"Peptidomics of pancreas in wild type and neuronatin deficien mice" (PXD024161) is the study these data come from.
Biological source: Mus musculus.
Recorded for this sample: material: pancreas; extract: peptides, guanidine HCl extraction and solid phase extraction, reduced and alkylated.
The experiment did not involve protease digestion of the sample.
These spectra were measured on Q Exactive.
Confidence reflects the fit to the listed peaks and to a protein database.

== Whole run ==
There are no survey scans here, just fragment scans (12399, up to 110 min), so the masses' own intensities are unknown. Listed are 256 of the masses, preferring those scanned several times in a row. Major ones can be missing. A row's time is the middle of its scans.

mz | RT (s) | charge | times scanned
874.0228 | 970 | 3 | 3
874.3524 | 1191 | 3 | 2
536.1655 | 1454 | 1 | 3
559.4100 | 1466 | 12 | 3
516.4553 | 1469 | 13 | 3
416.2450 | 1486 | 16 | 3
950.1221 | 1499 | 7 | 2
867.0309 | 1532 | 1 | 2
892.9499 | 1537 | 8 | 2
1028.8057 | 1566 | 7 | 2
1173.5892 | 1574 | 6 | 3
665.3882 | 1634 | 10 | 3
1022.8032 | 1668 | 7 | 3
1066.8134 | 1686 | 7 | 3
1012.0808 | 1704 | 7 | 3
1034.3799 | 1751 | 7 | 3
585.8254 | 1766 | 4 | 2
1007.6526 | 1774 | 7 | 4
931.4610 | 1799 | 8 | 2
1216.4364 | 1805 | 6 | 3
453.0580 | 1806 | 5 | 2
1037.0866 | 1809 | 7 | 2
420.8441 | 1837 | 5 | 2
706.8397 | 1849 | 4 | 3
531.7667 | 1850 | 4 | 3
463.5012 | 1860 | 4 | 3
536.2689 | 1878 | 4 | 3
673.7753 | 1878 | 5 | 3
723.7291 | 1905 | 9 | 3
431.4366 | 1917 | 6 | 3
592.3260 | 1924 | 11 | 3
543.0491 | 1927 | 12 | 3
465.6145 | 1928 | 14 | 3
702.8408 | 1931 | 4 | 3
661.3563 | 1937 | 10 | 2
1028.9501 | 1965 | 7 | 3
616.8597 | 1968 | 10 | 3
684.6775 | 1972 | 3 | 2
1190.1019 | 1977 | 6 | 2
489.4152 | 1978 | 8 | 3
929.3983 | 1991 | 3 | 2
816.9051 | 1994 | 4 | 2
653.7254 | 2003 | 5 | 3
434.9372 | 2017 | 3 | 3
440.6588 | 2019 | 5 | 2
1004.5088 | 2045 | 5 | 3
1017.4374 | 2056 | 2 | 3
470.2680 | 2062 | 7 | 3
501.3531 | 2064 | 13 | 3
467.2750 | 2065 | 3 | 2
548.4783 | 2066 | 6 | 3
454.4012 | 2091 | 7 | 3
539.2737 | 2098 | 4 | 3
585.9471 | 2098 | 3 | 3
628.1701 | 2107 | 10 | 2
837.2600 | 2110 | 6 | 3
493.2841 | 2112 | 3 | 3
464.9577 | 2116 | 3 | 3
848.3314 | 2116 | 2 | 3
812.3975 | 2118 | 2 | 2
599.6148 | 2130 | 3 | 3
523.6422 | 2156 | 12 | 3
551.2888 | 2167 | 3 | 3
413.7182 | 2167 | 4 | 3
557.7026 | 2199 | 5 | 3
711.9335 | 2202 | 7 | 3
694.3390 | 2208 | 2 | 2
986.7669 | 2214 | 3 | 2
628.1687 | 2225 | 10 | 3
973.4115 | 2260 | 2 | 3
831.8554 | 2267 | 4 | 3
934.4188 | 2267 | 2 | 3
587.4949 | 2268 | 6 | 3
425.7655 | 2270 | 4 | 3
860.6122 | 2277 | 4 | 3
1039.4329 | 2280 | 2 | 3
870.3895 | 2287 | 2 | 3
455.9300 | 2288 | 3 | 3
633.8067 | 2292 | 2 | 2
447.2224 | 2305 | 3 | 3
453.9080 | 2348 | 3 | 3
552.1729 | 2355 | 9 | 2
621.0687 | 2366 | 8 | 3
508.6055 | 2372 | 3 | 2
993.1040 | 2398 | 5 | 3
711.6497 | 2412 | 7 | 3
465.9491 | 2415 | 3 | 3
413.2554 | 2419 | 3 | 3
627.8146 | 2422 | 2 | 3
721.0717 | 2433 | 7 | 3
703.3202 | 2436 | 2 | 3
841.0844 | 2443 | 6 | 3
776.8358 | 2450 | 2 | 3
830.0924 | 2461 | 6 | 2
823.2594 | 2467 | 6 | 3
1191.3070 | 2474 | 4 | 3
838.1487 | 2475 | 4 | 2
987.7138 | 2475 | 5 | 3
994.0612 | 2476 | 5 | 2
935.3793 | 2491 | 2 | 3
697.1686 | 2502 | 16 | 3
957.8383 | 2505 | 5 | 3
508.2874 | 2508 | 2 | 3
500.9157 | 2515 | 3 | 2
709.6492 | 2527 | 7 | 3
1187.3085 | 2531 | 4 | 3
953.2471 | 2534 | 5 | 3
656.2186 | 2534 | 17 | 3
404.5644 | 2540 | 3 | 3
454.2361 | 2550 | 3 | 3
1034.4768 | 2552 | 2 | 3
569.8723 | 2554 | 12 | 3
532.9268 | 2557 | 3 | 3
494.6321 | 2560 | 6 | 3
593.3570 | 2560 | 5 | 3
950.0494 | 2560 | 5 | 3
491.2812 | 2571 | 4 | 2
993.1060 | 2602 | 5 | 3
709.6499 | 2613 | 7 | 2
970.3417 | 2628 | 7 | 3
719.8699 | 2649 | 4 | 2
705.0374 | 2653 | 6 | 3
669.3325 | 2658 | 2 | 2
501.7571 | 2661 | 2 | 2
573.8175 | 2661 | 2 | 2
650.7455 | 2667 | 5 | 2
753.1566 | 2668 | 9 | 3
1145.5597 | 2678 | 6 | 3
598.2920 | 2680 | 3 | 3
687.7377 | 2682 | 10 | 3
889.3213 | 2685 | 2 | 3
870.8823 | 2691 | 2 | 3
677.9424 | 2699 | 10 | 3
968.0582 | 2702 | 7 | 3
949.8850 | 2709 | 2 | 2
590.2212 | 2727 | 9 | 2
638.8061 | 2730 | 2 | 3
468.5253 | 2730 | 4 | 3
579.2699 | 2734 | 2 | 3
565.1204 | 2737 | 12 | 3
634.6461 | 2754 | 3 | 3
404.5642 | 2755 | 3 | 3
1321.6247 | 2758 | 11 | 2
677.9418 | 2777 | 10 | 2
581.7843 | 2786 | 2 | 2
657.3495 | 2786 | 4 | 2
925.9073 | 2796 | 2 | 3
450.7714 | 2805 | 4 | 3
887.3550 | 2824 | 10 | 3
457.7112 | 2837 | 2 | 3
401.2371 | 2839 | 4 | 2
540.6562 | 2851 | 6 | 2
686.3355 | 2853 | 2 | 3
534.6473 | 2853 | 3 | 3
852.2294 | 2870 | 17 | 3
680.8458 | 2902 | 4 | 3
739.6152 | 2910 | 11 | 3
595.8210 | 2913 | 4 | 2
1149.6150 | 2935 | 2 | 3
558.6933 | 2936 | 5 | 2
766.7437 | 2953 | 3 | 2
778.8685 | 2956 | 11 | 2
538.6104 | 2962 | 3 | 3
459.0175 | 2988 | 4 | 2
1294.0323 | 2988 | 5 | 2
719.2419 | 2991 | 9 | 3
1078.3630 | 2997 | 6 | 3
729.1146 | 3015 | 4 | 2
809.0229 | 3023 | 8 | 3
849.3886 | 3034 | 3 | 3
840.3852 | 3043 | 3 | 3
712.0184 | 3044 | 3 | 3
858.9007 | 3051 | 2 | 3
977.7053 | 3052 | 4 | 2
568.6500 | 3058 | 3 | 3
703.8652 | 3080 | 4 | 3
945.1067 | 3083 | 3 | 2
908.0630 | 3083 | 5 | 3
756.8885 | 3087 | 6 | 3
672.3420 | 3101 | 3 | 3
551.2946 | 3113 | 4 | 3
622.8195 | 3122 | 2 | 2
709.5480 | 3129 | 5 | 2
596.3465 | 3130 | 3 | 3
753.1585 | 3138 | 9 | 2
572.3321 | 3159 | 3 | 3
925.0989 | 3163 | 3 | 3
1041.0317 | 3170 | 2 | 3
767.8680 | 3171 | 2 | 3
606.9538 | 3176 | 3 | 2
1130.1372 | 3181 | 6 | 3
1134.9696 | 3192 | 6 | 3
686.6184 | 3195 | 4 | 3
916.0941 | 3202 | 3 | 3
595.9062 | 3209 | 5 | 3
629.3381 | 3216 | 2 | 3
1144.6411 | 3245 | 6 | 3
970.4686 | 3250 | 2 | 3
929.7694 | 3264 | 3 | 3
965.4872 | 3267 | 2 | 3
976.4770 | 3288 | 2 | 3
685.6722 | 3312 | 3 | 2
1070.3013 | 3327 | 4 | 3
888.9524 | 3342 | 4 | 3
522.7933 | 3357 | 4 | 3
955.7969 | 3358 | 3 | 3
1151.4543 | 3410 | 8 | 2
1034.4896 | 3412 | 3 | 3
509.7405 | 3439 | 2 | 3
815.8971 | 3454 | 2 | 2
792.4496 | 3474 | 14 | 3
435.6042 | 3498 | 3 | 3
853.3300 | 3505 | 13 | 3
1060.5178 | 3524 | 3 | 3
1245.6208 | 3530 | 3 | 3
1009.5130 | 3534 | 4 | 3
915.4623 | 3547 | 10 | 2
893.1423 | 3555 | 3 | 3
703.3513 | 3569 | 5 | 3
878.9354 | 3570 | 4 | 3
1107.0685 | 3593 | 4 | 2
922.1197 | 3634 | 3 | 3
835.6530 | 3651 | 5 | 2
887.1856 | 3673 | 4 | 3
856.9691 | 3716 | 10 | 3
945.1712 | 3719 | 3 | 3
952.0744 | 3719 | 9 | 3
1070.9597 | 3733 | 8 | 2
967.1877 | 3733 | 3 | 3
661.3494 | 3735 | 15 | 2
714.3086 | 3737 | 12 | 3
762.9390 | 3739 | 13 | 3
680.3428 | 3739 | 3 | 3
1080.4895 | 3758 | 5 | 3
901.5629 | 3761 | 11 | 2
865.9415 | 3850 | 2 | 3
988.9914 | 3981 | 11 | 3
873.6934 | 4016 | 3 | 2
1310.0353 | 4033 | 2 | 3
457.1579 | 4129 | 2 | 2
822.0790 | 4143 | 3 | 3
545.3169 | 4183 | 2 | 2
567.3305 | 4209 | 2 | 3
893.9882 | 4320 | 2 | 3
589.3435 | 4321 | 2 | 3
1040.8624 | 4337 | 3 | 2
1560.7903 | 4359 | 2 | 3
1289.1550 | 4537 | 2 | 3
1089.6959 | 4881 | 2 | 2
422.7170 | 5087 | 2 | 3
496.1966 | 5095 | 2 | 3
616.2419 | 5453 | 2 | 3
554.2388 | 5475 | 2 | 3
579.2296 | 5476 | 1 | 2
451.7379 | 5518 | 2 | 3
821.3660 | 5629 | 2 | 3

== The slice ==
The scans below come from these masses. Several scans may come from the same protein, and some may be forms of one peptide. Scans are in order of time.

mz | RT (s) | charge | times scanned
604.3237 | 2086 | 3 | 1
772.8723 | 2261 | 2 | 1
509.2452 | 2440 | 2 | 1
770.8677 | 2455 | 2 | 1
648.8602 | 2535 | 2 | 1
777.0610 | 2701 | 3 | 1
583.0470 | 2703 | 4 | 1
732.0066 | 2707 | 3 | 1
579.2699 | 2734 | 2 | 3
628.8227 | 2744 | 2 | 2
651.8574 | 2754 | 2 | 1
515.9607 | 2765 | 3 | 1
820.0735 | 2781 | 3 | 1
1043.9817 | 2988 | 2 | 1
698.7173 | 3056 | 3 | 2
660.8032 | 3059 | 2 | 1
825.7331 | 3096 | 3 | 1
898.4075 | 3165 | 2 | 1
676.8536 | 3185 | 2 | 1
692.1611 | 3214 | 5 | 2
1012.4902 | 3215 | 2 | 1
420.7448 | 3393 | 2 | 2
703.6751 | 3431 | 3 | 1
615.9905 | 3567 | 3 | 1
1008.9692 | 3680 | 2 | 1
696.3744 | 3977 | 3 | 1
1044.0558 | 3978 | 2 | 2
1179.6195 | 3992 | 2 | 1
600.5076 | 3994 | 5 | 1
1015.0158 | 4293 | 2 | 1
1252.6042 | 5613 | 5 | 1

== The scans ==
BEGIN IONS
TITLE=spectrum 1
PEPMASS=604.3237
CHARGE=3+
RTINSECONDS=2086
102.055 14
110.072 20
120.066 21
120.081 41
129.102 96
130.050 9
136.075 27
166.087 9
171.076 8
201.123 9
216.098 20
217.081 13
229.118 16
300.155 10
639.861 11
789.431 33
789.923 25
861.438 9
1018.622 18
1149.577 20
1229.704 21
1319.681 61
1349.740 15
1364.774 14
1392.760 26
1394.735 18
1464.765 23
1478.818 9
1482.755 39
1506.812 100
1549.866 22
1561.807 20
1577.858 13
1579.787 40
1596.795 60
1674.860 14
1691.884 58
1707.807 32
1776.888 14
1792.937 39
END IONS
Ranked matches:
- IDAAKIIRHPNYNANT	99%
Source protein: trypsin (Prss3b, Q9CPN9)
Peaks accounted for: 102.06 [y1-H2O], 110.07 [Imm-H], 120.07 [y1], 136.08 [Imm-Y], 201.12 [a2], 216.10 [y2-H2O], 217.08 [y2-NH3], 229.12 [b2], 300.16 [b3], 789.43 [b14++], 1018.62 [b9], 1229.70 [b11], 1364.77 [a12], 1392.76 [b12], 1478.82 [a13], 1506.81 [b13], 1549.87 [a14], 1577.86 [b14], 1674.86 [b15-NH3], 1691.88 [b15]

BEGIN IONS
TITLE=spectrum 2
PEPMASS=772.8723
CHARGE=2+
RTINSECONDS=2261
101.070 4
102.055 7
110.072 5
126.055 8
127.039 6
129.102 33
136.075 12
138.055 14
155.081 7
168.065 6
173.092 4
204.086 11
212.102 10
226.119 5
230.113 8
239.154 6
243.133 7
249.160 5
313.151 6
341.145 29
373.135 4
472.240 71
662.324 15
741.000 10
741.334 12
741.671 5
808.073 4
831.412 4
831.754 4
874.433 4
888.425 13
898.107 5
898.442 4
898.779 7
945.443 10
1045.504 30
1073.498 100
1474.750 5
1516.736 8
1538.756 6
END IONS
Ranked matches:
- YLNRDPEGQPGGEL	90%
Source protein: Cathepsin D (Ctsd, P18242)
Peaks accounted for: 101.07 [Imm-Q], 102.06 [Imm-E], 136.08 [Imm-Y], 155.08 [int PG], 212.10 [int PGG], 226.12 [int QP], 243.13 [y2-H2O], 249.16 [a2], 341.15 [int PGGE], 472.24 [y5], 662.32 [b5], 888.43 [b7], 945.44 [b8], 1045.50 [a9], 1073.50 [b9]

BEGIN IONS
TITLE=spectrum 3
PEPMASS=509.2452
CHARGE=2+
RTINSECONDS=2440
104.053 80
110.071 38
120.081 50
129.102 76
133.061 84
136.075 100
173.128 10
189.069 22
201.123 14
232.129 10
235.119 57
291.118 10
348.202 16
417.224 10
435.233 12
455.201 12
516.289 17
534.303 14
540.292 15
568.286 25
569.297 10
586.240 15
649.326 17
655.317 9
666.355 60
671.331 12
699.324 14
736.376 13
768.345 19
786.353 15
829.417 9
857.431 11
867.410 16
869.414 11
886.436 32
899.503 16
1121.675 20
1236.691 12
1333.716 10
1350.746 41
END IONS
Ranked matches:
- MGYPHISVN	99%
Source protein: Cathepsin D (Ctsd, P18242)
Peaks accounted for: 104.05 [Imm-M], 110.07 [Imm-H], 133.06 [y1], 136.08 [Imm-Y], 173.13 [int IS-CO], 189.07 [b2], 201.12 [int IS], 232.13 [y2], 235.12 [int PH], 348.20 [int PHI], 435.23 [int PHIS], 455.20 [int GYPH], 534.30 [int PHISV], 569.30 [y5], 586.24 [b5], 649.33 [y6-NH3], 666.36 [y6], 671.33 [a6], 699.32 [b6], 768.35 [b7-H2O], 786.35 [b7], 829.42 [y7], 867.41 [b8-H2O], 869.41 [y8-NH3], 886.44 [y8]

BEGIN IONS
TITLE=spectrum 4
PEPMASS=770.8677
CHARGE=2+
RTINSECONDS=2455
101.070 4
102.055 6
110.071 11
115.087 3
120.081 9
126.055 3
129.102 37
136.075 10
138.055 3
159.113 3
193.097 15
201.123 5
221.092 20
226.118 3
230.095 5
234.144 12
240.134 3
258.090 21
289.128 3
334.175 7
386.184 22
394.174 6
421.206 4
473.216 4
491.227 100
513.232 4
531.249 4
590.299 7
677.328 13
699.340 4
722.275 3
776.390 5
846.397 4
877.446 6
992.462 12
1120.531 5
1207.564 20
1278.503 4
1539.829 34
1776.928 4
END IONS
Ranked matches:
- GYLSQDTVSVPC(+57.02)KS	99%
Source protein: Cathepsin D (Ctsd, P18242)
Peaks accounted for: 101.07 [Imm-Q], 136.08 [Imm-Y], 193.10 [a2], 201.12 [int LS], 221.09 [b2], 230.10 [int PC(+57.02)-CO], 234.14 [y2], 258.09 [int PC(+57.02)], 334.18 [b3], 386.18 [int PC(+57.02)K], 394.17 [y3], 421.21 [b4], 473.22 [y4-H2O], 491.23 [y4], 531.25 [b5-H2O], 590.30 [y5], 677.33 [y6], 776.39 [y7], 846.40 [b8-H2O], 877.45 [y8], 992.46 [y9], 1120.53 [y10], 1207.56 [y11]

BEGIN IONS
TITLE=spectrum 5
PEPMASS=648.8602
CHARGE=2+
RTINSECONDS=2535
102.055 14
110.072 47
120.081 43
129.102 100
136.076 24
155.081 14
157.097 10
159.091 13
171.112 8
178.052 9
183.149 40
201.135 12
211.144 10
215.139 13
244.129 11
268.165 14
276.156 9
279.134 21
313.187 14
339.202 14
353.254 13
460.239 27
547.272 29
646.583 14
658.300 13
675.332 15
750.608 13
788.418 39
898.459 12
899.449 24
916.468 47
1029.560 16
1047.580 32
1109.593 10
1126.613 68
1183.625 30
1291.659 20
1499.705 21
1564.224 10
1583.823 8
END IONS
Ranked matches:
- LGPIQLQSPSKE	99%
Source protein: Scavenger receptor cysteine-rich domain-containing protein DMBT1 (Dmbt1, Q60997)
Peaks accounted for: 102.06 [Imm-E], 155.08 [int GP], 171.11 [b2], 183.15 [int PI-CO], 211.14 [int PI], 268.17 [b3], 276.16 [y2], 313.19 [int PSK], 339.20 [int PIQ], 460.24 [y4], 547.27 [y5], 658.30 [y6-NH3], 675.33 [y6], 788.42 [y7], 898.46 [y8-H2O], 899.45 [y8-NH3], 916.47 [y8], 1029.56 [y9], 1109.59 [y10-NH3], 1126.61 [y10], 1183.63 [y11]

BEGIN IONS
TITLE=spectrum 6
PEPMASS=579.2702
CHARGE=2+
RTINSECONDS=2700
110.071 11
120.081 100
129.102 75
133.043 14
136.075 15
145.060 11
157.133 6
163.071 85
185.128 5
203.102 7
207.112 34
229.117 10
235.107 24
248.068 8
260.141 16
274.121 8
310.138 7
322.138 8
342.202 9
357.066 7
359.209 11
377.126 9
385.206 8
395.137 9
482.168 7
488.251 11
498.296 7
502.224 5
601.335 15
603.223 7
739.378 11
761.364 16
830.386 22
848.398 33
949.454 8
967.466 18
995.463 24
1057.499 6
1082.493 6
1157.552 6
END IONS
Ranked matches:
- MKVELC(+57.02)SFSG	99%
Source protein: Large ribosomal subunit protein eL24 (Rpl24, Q8BP67)
Peaks accounted for: 120.08 [Imm-F], 133.04 [Imm-C(cam)], 145.06 [y2-H2O], 163.07 [y2], 207.11 [int SF-CO], 229.12 [int VE], 235.11 [int SF], 248.07 [int C(+57.02)S], 260.14 [b2], 274.12 [int LC(+57.02)], 310.14 [y3], 322.14 [int SFS], 342.20 [int VEL], 359.21 [b3], 377.13 [int C(+57.02)SF-H2O], 395.14 [int C(+57.02)SF], 482.17 [int C(+57.02)SFS], 488.25 [b4], 601.34 [b5], 761.36 [b6], 830.39 [b7-H2O], 848.40 [b7], 967.47 [a8], 995.46 [b8], 1082.49 [b9]

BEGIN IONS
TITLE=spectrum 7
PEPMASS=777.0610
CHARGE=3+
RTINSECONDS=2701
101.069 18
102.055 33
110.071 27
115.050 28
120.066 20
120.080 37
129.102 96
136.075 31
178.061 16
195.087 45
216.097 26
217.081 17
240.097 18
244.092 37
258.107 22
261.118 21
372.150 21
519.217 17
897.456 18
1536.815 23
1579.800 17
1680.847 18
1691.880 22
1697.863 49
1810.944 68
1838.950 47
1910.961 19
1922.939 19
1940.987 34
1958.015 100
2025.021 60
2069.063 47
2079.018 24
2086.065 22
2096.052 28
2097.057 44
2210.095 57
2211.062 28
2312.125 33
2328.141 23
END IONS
Relative to scan 1, the neutral mass is about 518.21 Da heavier. Recurring here: that scan's y1. Moved by the same mass: scan 1's b9 to 1536.82 (b14 here), b12 to 1910.96 (b17 here), b13 to 2025.02 (b18 here), b14 to 2096.05 (b19 here), b15 to 2210.10 (b20 here).
Ranked matches:
- GGEQFIDAAKIIRHPNYNANT	99%
Source protein: trypsin (Prss3b, Q9CPN9)
Peaks accounted for: 102.06 [y1-H2O], 110.07 [Imm-H], 115.05 [b2], 120.07 [y1], 120.08 [Imm-F], 136.08 [Imm-Y], 216.10 [a3], 217.08 [y2-NH3], 240.10 [int EQ-H2O], 244.09 [b3], 258.11 [int EQ], 372.15 [b4], 519.22 [b5], 897.46 [y16-NH3++], 1536.82 [b14], 1680.85 [y15-NH3], 1697.86 [y15], 1810.94 [y16], 1910.96 [b17], 1940.99 [y17-NH3], 1958.02 [y17], 2025.02 [b18], 2069.06 [y18-NH3], 2079.02 [b19-NH3], 2086.07 [y18], 2096.05 [b19], 2097.06 [b19 M+1], 2210.10 [b20]

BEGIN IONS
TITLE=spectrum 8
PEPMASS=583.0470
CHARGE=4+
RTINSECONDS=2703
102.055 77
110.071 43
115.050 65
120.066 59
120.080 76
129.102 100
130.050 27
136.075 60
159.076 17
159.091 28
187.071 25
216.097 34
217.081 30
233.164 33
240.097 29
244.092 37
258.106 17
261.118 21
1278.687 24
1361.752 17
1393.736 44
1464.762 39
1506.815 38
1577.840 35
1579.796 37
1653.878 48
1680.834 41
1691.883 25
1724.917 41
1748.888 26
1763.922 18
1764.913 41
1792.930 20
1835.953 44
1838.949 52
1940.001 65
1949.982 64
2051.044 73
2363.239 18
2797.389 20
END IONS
Same neutral mass as scan 7, in a different charge state and at about the same time. Shared peaks include scan 7's b2, b3 and y1.
Ranked matches:
- GGEQFIDAAKIIRHPNYNANT	60%
Source protein: trypsin (Prss3b, Q9CPN9), if the peptide is right
Peaks accounted for: 102.06 [y1-H2O], 110.07 [Imm-H], 115.05 [b2], 120.07 [y1], 120.08 [Imm-F], 136.08 [Imm-Y], 216.10 [a3], 217.08 [y2-NH3], 244.09 [b3], 1680.83 [y15-NH3], 1792.93 [y16-H2O], 1940.00 [y17-H2O]

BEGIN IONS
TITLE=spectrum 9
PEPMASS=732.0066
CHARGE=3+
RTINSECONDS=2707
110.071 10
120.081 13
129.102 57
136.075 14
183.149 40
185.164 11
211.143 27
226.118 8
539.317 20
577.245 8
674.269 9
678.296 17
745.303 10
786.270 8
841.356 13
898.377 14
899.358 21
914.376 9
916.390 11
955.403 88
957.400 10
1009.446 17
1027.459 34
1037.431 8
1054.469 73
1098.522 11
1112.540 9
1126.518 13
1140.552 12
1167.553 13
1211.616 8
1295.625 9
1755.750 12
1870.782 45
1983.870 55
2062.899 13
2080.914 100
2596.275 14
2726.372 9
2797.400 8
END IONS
Ranked matches:
- LPLDDDDDKIVGGYTC(+57.02)QRN	99%
Source protein: trypsin (Prss3b, Q9CPN9)
Peaks accounted for: 136.08 [Imm-Y], 183.15 [a2], 211.14 [b2], 577.25 [y4], 678.30 [y5], 841.36 [y6], 898.38 [y7], 899.36 [b8], 955.40 [y8], 1009.45 [b9-H2O], 1027.46 [b9], 1037.43 [y9-NH3], 1054.47 [y9], 1167.55 [y10], 1755.75 [y15], 1870.78 [y16], 1983.87 [y17], 2062.90 [y18-H2O], 2080.91 [y18]

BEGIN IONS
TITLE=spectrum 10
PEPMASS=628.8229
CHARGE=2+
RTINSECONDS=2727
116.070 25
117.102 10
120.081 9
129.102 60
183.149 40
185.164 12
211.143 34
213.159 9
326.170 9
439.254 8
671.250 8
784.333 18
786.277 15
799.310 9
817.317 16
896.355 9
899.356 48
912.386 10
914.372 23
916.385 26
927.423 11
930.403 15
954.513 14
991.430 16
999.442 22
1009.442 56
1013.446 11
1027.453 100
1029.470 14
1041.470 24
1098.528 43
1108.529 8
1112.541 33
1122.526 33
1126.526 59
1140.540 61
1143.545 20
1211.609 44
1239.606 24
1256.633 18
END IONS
Against scan 9, the neutral mass is about 937.37 Da lighter. The peaks in common include that scan's b2, b8 and b9. Moved by the same mass: scan 9's y9 to 117.10 (y1 here), y18 to 1143.55 (y10 here).
Ranked matches:
- LPLDDDDDKIV-(-0.98)	99%
Source protein: trypsin (Prss3b, Q9CPN9)
Peaks accounted for: 117.10 [y1], 183.15 [a2], 211.14 [b2], 326.17 [int PLD], 439.25 [b4], 671.25 [int PLDDDD], 784.33 [b7], 899.36 [b8], 916.39 [y8-NH3], 1009.44 [b9-H2O], 1027.45 [b9], 1029.47 [y9-NH3], 1112.54 [a10], 1122.53 [b10-H2O], 1126.53 [y10-NH3], 1140.54 [b10], 1143.55 [y10], 1256.63 [parent]

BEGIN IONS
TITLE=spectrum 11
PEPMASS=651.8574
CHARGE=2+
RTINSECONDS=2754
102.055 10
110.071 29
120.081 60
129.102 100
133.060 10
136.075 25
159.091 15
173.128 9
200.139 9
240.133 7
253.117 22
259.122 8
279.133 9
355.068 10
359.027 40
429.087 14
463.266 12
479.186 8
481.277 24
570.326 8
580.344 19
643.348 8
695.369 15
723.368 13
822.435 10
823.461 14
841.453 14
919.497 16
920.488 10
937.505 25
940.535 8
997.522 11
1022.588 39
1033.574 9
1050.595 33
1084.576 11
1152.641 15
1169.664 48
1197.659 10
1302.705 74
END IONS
Ranked matches:
- (-17.03)-QQKLVDKNIFS	99%
Source protein: Cathepsin D (Ctsd, P18242)
Peaks accounted for: 120.08 [Imm-F], 253.12 [y2], 463.27 [b4-H2O], 481.28 [b4], 580.34 [b5], 643.35 [parent-NH3++], 695.37 [b6], 723.37 [y6], 822.44 [y7], 823.46 [b7], 919.50 [b8-H2O], 920.49 [b8-NH3], 937.51 [b8], 1033.57 [b9-NH3], 1050.60 [b9], 1169.66 [a10], 1197.66 [b10], 1302.71 [parent]

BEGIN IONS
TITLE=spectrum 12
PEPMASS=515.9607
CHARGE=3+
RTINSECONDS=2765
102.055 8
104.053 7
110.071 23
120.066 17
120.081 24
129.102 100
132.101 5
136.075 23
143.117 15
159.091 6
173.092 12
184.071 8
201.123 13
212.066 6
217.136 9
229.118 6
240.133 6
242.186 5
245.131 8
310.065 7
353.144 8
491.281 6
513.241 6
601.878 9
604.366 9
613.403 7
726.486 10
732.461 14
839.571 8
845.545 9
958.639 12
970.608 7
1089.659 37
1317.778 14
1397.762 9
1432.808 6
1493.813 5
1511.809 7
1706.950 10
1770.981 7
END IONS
Ranked matches:
- NNDIMLIKLKTAAT	99%
Source protein: trypsin (Prss3b, Q9CPN9)
Peaks accounted for: 102.06 [y1-H2O], 104.05 [Imm-M], 120.07 [y1], 173.09 [y2-H2O], 212.07 [b2-NH3], 491.28 [y5], 601.88 [y11++], 604.37 [y6], 732.46 [y7], 845.55 [y8], 1089.66 [y10], 1317.78 [y12]

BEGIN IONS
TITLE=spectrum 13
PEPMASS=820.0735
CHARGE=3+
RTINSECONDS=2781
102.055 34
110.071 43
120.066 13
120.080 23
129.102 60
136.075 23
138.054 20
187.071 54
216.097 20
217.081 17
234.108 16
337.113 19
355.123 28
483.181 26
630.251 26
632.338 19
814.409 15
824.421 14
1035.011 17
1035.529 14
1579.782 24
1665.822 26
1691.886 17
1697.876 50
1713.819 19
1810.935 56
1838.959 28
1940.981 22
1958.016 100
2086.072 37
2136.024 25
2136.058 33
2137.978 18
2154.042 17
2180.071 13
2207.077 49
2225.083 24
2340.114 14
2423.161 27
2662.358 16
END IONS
Compared with scan 7, the neutral mass is about 129.04 Da heavier. Recurring here: that scan's y1, y15, y16, y17 and y18. Moved by the same mass: that scan's b18 to 2154.04 (b19 here), b19 to 2225.08 (b20 here).
Ranked matches:
- EGGEQFIDAAKIIRHPNYNANT	90%
Source protein: trypsin (Prss3b, Q9CPN9)
Peaks accounted for: 102.06 [a1], 110.07 [Imm-H], 120.07 [y1], 120.08 [Imm-F], 136.08 [Imm-Y], 187.07 [b2], 216.10 [a3], 217.08 [y2-NH3], 234.11 [y2], 355.12 [b4-H2O], 483.18 [b5-H2O], 630.25 [b6-H2O], 814.41 [parent-NH3+++], 824.42 [b15-H2O++], 1697.88 [y15], 1810.94 [y16], 1940.98 [y17-NH3], 1958.02 [y17], 2086.07 [y18], 2136.06 [b19-H2O], 2154.04 [b19], 2207.08 [b20-H2O], 2225.08 [b20]

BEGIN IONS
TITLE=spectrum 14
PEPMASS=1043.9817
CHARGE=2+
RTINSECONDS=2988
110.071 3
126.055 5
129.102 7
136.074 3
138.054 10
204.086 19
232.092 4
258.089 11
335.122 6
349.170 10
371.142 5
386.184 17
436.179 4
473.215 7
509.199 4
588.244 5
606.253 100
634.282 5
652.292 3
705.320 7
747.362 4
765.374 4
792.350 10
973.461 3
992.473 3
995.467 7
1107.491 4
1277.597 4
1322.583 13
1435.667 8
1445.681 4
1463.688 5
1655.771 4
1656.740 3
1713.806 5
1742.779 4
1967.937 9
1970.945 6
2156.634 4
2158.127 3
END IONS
Ranked matches:
- SGSLSGYLSQDTVSVPC(+57.02)KSD	99%
Source protein: Cathepsin D (Ctsd, P18242)
Peaks accounted for: 136.07 [Imm-Y], 232.09 [b3], 258.09 [int PC(+57.02)], 349.17 [y3], 386.18 [int PC(+57.02)K], 473.22 [int PC(+57.02)KS], 509.20 [y4], 588.24 [y5-H2O], 606.25 [y5], 634.28 [b7-H2O], 652.29 [b7], 705.32 [y6], 747.36 [b8-H2O], 765.37 [b8], 792.35 [y7], 992.47 [y9], 1107.49 [y10], 1277.60 [b13-H2O], 1322.58 [y12], 1435.67 [y13], 1463.69 [b15-H2O], 1742.78 [y16]

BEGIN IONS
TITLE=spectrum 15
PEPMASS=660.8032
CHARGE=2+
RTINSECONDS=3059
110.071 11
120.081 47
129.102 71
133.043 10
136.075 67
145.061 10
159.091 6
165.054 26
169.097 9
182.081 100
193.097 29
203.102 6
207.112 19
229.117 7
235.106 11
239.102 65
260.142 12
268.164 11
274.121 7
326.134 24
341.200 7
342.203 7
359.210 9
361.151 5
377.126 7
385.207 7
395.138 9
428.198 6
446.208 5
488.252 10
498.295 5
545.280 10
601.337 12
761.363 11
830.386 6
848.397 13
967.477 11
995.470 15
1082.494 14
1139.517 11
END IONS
Relative to scan 6, this peptide measures about 163.07 Da heavier. The peaks in common include scan 6's b2, b3, b4, b5, b6, b7, b8 and b9. Moved by the same mass: scan 6's y2 to 326.13 (y3 here).
Ranked matches:
- MKVELC(+57.02)SFSGY	99%
Source protein: Large ribosomal subunit protein eL24 (Rpl24, Q8BP67)
Peaks accounted for: 120.08 [Imm-F], 133.04 [Imm-C(cam)], 136.08 [Imm-Y], 145.06 [int SG], 182.08 [y1], 207.11 [int SF-CO], 229.12 [int VE], 235.11 [int SF], 239.10 [y2], 260.14 [b2], 274.12 [int LC(+57.02)], 326.13 [y3], 341.20 [b3-H2O], 342.20 [int VEL], 359.21 [b3], 361.15 [int LC(+57.02)S], 377.13 [int C(+57.02)SF-H2O], 395.14 [int C(+57.02)SF], 488.25 [b4], 601.34 [b5], 761.36 [b6], 830.39 [b7-H2O], 848.40 [b7], 995.47 [b8], 1082.49 [b9], 1139.52 [b10]

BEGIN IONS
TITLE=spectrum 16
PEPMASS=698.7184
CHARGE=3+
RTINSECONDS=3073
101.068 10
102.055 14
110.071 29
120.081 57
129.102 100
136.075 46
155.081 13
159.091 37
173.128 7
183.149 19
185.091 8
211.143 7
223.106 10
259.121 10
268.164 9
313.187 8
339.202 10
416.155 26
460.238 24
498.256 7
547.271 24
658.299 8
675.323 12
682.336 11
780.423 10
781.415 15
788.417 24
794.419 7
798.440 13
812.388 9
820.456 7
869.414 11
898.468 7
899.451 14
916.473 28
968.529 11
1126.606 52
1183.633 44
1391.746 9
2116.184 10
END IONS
Relative to scan 5, this peptide measures about 797.43 Da heavier. Recurring here: that scan's y4, y5, y6, y7, y8, y10 and y11. Shifted by that mass: that scan's b2 to 968.53 (b9 here).
Ranked matches:
- QEKVDVVLGPIQLQSPSKE	90%
Source protein: Scavenger receptor cysteine-rich domain-containing protein DMBT1 (Dmbt1, Q60997)
Peaks accounted for: 102.06 [Imm-E], 185.09 [b3-NH3++], 268.16 [int LGP], 313.19 [int PSK], 339.20 [int PIQ], 460.24 [y4], 547.27 [y5], 658.30 [y6-NH3], 675.32 [y6], 682.34 [b6-NH3], 780.42 [b7-H2O], 781.42 [b7-NH3], 788.42 [y7], 798.44 [b7], 898.47 [y8-H2O], 899.45 [y8-NH3], 916.47 [y8], 968.53 [b9], 1126.61 [y10], 1183.63 [y11]

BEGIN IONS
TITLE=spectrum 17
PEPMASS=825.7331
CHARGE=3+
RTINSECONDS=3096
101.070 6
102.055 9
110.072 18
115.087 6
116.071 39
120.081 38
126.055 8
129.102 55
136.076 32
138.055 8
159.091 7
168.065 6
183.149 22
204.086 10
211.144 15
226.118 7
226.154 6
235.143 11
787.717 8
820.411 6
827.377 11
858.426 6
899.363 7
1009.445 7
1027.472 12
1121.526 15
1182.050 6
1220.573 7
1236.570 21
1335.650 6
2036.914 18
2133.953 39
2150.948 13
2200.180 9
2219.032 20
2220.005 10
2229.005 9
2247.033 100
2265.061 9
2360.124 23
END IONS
Compared with scan 9, the neutral mass is about 281.18 Da heavier. Recurring here: scan 9's b2 and b8. Moved by the same mass: scan 9's y4 to 858.43 (y7 here), y8 to 1236.57 (y11 here), y9 to 1335.65 (y12 here), y15 to 2036.91 (y18 here), y17 to 2265.06 (y20 here).
Ranked matches:
- LPLDDDDDKIVGGYTC(+57.02)QRNALP	90%
Source protein: trypsin (Prss3b, Q9CPN9)
Peaks accounted for: 101.07 [Imm-Q], 116.07 [y1], 136.08 [Imm-Y], 183.15 [a2], 211.14 [b2], 858.43 [y7], 899.36 [b8], 1009.45 [b9-H2O], 1236.57 [y11], 1335.65 [y12], 2036.91 [y18], 2133.95 [y19-H2O], 2219.03 [a20], 2229.01 [b20-H2O], 2247.03 [b20], 2265.06 [y20], 2360.12 [b21]

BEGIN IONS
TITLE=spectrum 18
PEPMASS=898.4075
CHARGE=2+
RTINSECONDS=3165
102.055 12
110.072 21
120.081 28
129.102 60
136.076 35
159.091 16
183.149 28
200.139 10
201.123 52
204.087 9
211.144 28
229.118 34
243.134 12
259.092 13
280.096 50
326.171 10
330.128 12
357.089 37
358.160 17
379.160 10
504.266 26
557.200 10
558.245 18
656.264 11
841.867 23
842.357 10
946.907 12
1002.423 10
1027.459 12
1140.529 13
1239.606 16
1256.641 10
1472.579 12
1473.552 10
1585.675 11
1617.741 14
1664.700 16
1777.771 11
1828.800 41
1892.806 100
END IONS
Compared with scan 9, the neutral mass is about 398.20 Da lighter. Shared peaks include that scan's b2 and b9. Moved by the same mass: that scan's y5 to 280.10 (y2 here), y8 to 557.20 (y5 here), y9 to 656.26 (y6 here), y16 to 1472.58 (y13 here), y17 to 1585.68 (y14 here).
Ranked matches:
- LPLDDDDDKIVGGYTC(+57.02)	99%
Source protein: trypsin (Prss3b, Q9CPN9)
Peaks accounted for: 136.08 [Imm-Y], 183.15 [a2], 211.14 [b2], 280.10 [y2], 326.17 [int PLD], 379.16 [int GGYT], 557.20 [y5], 656.26 [y6], 841.87 [y15++], 1027.46 [b9], 1140.53 [b10], 1239.61 [b11], 1472.58 [y13], 1585.68 [y14], 1617.74 [b15], 1664.70 [y15-H2O]

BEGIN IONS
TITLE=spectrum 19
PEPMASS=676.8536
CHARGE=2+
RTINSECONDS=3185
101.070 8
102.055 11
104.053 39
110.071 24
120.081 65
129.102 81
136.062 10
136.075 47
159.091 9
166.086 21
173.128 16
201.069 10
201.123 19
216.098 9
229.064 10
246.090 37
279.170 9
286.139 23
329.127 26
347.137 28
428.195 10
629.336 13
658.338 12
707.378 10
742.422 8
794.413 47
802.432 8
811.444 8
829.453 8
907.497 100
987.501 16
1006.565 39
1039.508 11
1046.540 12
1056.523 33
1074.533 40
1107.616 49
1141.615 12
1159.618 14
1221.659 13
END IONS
Ranked matches:
- MNTVLSRANSLF	99%
Source protein: Signal peptidase complex subunit 3 (Spcs3, Q6ZWQ7)
Peaks accounted for: 104.05 [Imm-M], 120.08 [Imm-F], 166.09 [y1], 173.13 [int TV-CO], 201.12 [int TV], 216.10 [int NT], 229.06 [b2-NH3], 246.09 [b2], 279.17 [y2], 329.13 [b3-H2O], 347.14 [b3], 428.20 [b4-H2O], 707.38 [y6], 794.41 [y7], 907.50 [y8], 987.50 [b9], 1006.57 [y9], 1046.54 [a10], 1056.52 [b10-H2O], 1074.53 [b10], 1107.62 [y10], 1221.66 [y11]

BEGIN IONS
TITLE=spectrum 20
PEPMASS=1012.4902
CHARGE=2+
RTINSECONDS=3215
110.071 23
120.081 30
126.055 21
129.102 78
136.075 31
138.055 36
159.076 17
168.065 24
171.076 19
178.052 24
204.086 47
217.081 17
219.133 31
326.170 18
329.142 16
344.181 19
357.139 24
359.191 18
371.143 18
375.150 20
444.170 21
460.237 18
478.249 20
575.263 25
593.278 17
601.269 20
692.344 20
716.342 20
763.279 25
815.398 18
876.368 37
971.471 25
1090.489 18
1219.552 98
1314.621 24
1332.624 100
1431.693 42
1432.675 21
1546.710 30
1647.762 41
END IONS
Ranked matches:
- ELTLC(+57.02)KGGC(+57.02)EAIVDTGTSL	90%
Source protein: Cathepsin D (Ctsd, P18242)
Peaks accounted for: 159.08 [int TG], 217.08 [int DT], 219.13 [y2], 326.17 [b3-H2O], 344.18 [b3], 359.19 [y4-H2O], 375.15 [int DTGT], 460.24 [y5-H2O], 478.25 [y5], 575.26 [y6-H2O], 593.28 [y6], 601.27 [b11-H2O++], 692.34 [y7], 1314.62 [b12-H2O], 1332.62 [b12], 1431.69 [b13], 1546.71 [b14], 1647.76 [b15]

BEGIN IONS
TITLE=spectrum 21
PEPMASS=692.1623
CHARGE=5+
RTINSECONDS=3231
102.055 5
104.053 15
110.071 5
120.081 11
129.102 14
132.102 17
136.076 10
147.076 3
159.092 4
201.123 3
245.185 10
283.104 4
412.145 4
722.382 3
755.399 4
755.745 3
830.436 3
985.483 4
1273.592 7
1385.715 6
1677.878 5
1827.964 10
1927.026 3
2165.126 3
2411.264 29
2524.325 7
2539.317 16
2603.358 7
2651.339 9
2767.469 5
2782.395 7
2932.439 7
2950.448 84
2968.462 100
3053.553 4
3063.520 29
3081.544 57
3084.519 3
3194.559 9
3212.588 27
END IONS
Ranked matches: unknown

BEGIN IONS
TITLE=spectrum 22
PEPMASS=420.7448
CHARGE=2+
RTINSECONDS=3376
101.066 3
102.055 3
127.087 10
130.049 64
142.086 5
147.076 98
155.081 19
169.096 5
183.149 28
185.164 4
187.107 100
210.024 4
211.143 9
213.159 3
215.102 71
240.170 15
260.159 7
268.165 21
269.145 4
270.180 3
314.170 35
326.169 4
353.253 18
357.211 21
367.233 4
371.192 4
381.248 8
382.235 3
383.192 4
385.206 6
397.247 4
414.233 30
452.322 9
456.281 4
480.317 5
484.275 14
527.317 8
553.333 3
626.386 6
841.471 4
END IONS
Ranked matches:
- DVVLGPIQ	98%
Source protein: Scavenger receptor cysteine-rich domain-containing protein DMBT1 (Dmbt1, Q60997)
Peaks accounted for: 127.09 [int GP-CO], 130.05 [y1-NH3], 147.08 [y1], 155.08 [int GP], 183.15 [int PI-CO], 185.16 [int VL-CO], 187.11 [a2], 211.14 [int PI], 213.16 [int VL], 215.10 [b2], 260.16 [y2], 268.17 [int LGP], 270.18 [int VLG], 314.17 [b3], 357.21 [y3], 367.23 [int VLGP], 381.25 [int LGPI], 414.23 [y4], 456.28 [a5], 484.28 [b5], 527.32 [y5], 626.39 [y6]

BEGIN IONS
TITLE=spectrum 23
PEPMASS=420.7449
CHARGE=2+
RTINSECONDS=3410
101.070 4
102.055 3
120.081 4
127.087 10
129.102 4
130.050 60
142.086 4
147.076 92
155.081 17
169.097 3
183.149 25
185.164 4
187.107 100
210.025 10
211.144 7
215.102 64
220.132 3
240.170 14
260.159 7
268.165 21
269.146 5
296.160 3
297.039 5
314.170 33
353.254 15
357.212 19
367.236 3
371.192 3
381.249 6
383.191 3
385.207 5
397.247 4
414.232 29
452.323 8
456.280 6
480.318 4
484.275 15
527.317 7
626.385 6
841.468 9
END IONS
The same precursor as scan 22. The peaks in common include that scan's b3, b5, y1, y2, y3, y4, y5 and y6.
Ranked matches:
- DVVLGPIQ	98%
Source protein: Scavenger receptor cysteine-rich domain-containing protein DMBT1 (Dmbt1, Q60997)
Peaks accounted for: 101.07 [Imm-Q], 127.09 [int GP-CO], 130.05 [y1-NH3], 147.08 [y1], 155.08 [int GP], 183.15 [int PI-CO], 187.11 [a2], 211.14 [int PI], 215.10 [b2], 260.16 [y2], 268.17 [int LGP], 296.16 [b3-H2O], 314.17 [b3], 357.21 [y3], 367.24 [int VLGP], 381.25 [int LGPI], 414.23 [y4], 456.28 [a5], 484.28 [b5], 527.32 [y5], 626.39 [y6]

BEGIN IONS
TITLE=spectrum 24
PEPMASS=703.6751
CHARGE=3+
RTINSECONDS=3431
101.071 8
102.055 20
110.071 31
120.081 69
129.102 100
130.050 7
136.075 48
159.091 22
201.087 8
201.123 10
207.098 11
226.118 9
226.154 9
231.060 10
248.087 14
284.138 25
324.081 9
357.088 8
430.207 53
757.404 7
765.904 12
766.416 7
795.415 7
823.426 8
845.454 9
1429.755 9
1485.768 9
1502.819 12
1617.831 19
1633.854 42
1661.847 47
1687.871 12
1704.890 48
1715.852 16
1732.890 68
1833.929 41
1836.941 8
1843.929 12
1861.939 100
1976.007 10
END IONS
Ranked matches:
- RVLNFNTWIRETMAEND	90%
Source protein: Kallikrein-1 (Klk1, P15947)
Peaks accounted for: 102.06 [Imm-E], 120.08 [b2-NH3++], 159.09 [Imm-W], 201.09 [int AE], 231.06 [y2-NH3], 248.09 [y2], 757.40 [b12-NH3++], 765.90 [b12++], 845.45 [b7], 1429.76 [b11], 1633.85 [a13], 1661.85 [b13], 1704.89 [a14], 1715.85 [b14-NH3], 1732.89 [b14], 1833.93 [a15], 1843.93 [b15-H2O], 1861.94 [b15], 1976.01 [b16]

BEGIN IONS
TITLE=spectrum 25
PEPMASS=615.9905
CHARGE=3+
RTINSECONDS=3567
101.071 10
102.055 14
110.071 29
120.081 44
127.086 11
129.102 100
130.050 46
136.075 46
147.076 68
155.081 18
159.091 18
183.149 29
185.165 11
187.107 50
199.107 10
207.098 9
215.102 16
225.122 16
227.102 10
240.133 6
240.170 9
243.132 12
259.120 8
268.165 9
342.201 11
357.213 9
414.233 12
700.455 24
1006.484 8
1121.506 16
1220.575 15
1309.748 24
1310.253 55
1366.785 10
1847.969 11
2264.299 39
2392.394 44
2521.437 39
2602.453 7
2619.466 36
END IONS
Compared with scan 23, this peptide measures about 1005.47 Da heavier. The peaks in common include scan 23's b2, y1, y3 and y4.
Ranked matches:
- DVGSYQEKVDVVLGPIQ	90%
Source protein: Scavenger receptor cysteine-rich domain-containing protein DMBT1 (Dmbt1, Q60997)
Peaks accounted for: 101.07 [Imm-Q], 102.06 [Imm-E], 130.05 [y1-NH3], 136.08 [Imm-Y], 147.08 [y1], 187.11 [a2], 215.10 [b2], 243.13 [y2-NH3], 268.17 [int LGP], 357.21 [y3], 414.23 [y4], 1006.48 [b9], 1121.51 [b10], 1220.58 [b11]

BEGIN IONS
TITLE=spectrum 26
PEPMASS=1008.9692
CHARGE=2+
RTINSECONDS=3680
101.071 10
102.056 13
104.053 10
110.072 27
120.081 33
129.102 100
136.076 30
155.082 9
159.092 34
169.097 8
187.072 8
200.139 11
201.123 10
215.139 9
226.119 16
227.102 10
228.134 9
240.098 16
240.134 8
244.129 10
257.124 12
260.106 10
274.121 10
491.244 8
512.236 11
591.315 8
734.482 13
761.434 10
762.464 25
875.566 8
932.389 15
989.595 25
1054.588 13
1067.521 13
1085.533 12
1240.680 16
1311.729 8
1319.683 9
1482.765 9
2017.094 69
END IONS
Ranked matches:
- TAPAPEFTAAQPEVADWSE	60%
Source protein: Small ribosomal subunit protein uS2 (Rpsa, P14206), if the peptide is right
Peaks accounted for: 101.07 [Imm-Q], 102.06 [Imm-E], 120.08 [Imm-F], 155.08 [b2-H2O], 159.09 [Imm-W], 932.39 [y8], 1067.52 [b11-H2O], 1085.53 [b11]

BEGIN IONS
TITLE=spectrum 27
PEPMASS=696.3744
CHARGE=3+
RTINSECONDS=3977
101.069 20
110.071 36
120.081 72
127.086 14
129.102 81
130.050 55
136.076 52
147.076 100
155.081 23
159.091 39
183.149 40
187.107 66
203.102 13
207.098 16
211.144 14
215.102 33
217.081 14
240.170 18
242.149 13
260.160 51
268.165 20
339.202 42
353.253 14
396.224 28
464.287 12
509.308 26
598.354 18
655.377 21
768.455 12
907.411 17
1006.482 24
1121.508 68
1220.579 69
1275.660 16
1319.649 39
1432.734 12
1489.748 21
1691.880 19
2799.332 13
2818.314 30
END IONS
Against scan 25, this peptide measures about 241.15 Da heavier. Shared peaks include that scan's b2, b9, b10, b11 and y1. Moved by the same mass: that scan's y3 to 598.35 (y5 here), y4 to 655.38 (y6 here).
Ranked matches:
- DVGSYQEKVDVVLGPIQLQ	99%
Source protein: Scavenger receptor cysteine-rich domain-containing protein DMBT1 (Dmbt1, Q60997)
Peaks accounted for: 101.07 [Imm-Q], 127.09 [int GP-CO], 130.05 [y1-NH3], 136.08 [Imm-Y], 147.08 [y1], 155.08 [int GP], 183.15 [int PI-CO], 187.11 [a2], 211.14 [int PI], 215.10 [b2], 242.15 [y2-H2O], 260.16 [y2], 268.17 [int LGP], 339.20 [int PIQ], 396.22 [int GPIQ], 598.35 [y5], 655.38 [y6], 768.46 [y7], 907.41 [b8], 1006.48 [b9], 1121.51 [b10], 1220.58 [b11], 1319.65 [b12], 1432.73 [b13], 1489.75 [b14]

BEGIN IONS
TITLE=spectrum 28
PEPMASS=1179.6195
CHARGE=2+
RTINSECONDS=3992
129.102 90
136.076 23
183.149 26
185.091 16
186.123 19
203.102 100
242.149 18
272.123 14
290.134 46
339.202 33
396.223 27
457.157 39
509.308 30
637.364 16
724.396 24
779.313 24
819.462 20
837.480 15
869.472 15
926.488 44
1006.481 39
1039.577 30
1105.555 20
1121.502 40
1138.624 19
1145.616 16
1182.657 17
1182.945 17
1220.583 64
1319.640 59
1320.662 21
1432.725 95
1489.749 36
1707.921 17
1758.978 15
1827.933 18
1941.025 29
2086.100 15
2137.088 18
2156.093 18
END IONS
Compared with scan 27, the neutral mass is about 271.12 Da heavier. Shared peaks include scan 27's b9, b10, b11, b12, b13 and b14. Shifted by that mass: that scan's y5 to 869.47 (y8 here), y6 to 926.49 (y9 here), y7 to 1039.58 (y10 here).
Ranked matches:
- DVGSYQEKVDVVLGPIQLQSPS	90%
Source protein: Scavenger receptor cysteine-rich domain-containing protein DMBT1 (Dmbt1, Q60997)
Peaks accounted for: 136.08 [Imm-Y], 185.09 [y2-H2O], 203.10 [y2], 242.15 [int IQ], 272.12 [b3], 290.13 [y3], 339.20 [int PIQ], 396.22 [int GPIQ], 779.31 [b7], 869.47 [y8], 926.49 [y9], 1006.48 [b9], 1039.58 [y10], 1121.50 [b10], 1220.58 [b11], 1319.64 [b12], 1432.73 [b13], 1489.75 [b14], 1827.93 [b17], 1941.03 [b18], 2156.09 [b20]

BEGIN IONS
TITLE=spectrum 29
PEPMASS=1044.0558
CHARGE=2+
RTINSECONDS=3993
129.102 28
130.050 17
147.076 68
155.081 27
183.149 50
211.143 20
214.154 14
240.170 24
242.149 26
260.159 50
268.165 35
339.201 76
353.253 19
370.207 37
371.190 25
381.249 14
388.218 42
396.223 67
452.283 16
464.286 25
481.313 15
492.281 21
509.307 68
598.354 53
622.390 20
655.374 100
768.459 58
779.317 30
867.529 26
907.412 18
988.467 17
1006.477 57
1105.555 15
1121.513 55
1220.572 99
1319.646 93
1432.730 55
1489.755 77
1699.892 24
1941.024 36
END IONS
Same neutral mass as scan 27, at another charge and at about the same time. Recurring here: that scan's b12, b13, b14, y1, y2, y5, y6 and y7.
Ranked matches:
- DVGSYQEKVDVVLGPIQLQ	99%
Source protein: Scavenger receptor cysteine-rich domain-containing protein DMBT1 (Dmbt1, Q60997)
Peaks accounted for: 130.05 [y1-NH3], 147.08 [y1], 155.08 [int GP], 183.15 [int PI-CO], 211.14 [int PI], 242.15 [y2-H2O], 260.16 [y2], 268.17 [int LGP], 339.20 [int PIQ], 370.21 [y3-H2O], 371.19 [y3-NH3], 381.25 [int LGPI], 388.22 [y3], 396.22 [int GPIQ], 452.28 [int PIQL], 598.35 [y5], 655.37 [y6], 768.46 [y7], 779.32 [b7], 867.53 [y8], 907.41 [b8], 988.47 [b9-H2O], 1006.48 [b9], 1121.51 [b10], 1220.57 [b11], 1319.65 [b12], 1432.73 [b13], 1489.76 [b14], 1699.89 [b16], 1941.02 [b18]

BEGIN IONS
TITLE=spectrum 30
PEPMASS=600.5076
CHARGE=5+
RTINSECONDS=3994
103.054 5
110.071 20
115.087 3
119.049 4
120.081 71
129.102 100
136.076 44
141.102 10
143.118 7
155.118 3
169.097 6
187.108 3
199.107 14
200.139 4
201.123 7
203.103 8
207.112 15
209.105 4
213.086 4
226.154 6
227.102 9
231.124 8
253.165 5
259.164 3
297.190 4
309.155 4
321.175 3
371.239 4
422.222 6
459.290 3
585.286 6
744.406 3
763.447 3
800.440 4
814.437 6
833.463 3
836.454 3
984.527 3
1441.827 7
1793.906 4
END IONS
Ranked matches: none found

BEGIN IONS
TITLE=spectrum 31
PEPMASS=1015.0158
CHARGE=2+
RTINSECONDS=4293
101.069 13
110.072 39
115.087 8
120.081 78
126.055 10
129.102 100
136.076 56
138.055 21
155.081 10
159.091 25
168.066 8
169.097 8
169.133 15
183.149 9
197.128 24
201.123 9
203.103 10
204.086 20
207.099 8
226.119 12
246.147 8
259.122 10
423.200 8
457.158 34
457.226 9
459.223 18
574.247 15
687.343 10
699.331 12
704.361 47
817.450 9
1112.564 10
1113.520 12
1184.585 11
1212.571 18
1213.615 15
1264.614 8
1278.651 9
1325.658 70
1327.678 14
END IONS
Ranked matches:
- MGYPHISVNNVLPVFDNL	90%
Source protein: Cathepsin D (Ctsd, P18242)
Peaks accounted for: 110.07 [Imm-H], 120.08 [Imm-F], 136.08 [Imm-Y], 169.13 [int PV-CO], 197.13 [int PV], 201.12 [int IS], 246.15 [y2], 459.22 [int PVFD], 687.34 [y6-NH3], 699.33 [b6], 704.36 [y6], 817.45 [y7], 1113.52 [b10], 1212.57 [b11], 1325.66 [b12]

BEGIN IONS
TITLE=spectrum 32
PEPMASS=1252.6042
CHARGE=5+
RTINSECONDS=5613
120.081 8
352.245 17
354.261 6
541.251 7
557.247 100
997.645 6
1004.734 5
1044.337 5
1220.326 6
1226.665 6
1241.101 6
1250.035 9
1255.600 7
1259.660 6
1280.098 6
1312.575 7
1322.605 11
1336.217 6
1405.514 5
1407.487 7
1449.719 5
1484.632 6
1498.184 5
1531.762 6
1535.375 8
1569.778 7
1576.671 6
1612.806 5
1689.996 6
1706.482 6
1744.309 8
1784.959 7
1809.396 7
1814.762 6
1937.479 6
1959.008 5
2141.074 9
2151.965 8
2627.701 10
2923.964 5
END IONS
Ranked matches: not identified

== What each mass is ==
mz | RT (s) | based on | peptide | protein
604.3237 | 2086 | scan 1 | IDAAKIIRHPNYNANT | Prss3b
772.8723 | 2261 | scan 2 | YLNRDPEGQPGGEL | Ctsd
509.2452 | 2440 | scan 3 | MGYPHISVN | Ctsd
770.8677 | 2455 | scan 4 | GYLSQDTVSVPC(+57.02)KS | Ctsd
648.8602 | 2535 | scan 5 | LGPIQLQSPSKE | Dmbt1
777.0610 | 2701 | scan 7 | GGEQFIDAAKIIRHPNYNANT | Prss3b
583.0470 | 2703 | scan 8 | GGEQFIDAAKIIRHPNYNANT (uncertain) | Prss3b, if the peptide is right
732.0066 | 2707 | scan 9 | LPLDDDDDKIVGGYTC(+57.02)QRN | Prss3b
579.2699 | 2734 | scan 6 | MKVELC(+57.02)SFSG | Rpl24
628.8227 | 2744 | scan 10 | LPLDDDDDKIV-(-0.98) | Prss3b
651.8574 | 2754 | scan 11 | (-17.03)-QQKLVDKNIFS | Ctsd
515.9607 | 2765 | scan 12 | NNDIMLIKLKTAAT | Prss3b
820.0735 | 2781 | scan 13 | EGGEQFIDAAKIIRHPNYNANT | Prss3b
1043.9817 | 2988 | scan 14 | SGSLSGYLSQDTVSVPC(+57.02)KSD | Ctsd
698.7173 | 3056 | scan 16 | QEKVDVVLGPIQLQSPSKE | Dmbt1
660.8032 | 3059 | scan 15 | MKVELC(+57.02)SFSGY | Rpl24
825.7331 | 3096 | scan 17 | LPLDDDDDKIVGGYTC(+57.02)QRNALP | Prss3b
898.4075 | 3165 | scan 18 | LPLDDDDDKIVGGYTC(+57.02) | Prss3b
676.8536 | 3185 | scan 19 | MNTVLSRANSLF | Spcs3
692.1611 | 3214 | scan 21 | unknown | -
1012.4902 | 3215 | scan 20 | ELTLC(+57.02)KGGC(+57.02)EAIVDTGTSL | Ctsd
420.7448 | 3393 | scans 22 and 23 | DVVLGPIQ | Dmbt1
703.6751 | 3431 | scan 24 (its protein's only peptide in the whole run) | RVLNFNTWIRETMAEND | Klk1 (rests on one peptide)
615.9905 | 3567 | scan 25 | DVGSYQEKVDVVLGPIQ | Dmbt1
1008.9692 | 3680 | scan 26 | TAPAPEFTAAQPEVADWSE (uncertain) | Rpsa, if the peptide is right
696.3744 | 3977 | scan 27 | DVGSYQEKVDVVLGPIQLQ | Dmbt1
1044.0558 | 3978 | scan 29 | DVGSYQEKVDVVLGPIQLQ | Dmbt1
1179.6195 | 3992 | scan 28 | DVGSYQEKVDVVLGPIQLQSPS | Dmbt1
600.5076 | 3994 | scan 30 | unknown | -
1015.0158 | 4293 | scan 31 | MGYPHISVNNVLPVFDNL | Ctsd
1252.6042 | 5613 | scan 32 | unknown | -

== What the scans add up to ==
- Scans 1, 7, 9, 10, 12, 13, 17 and 18: 8 peptides of trypsin (Prss3b, Q9CPN9). These scans cover residues 16-37, 83-104 and 106-119 of its 247 residues. Scan 8 may belong here too.
- Scans 2, 3, 4, 11, 14, 20 and 31: 7 peptides of Cathepsin D (Ctsd, P18242). These scans cover residues 144-163, 199-216, 218-228, 230-243 and 280-298 of its 410 residues.
- Scans 5, 16, 22, 23, 25, 27, 28 and 29: 6 peptides of Scavenger receptor cysteine-rich domain-containing protein DMBT1 (Dmbt1, Q60997). These scans cover residues 2003-2026 of its 2085 residues.
- Scans 6 and 15: 2 peptides of Large ribosomal subunit protein eL24 (Rpl24, Q8BP67). These scans cover residues 1-11 of its 157 residues.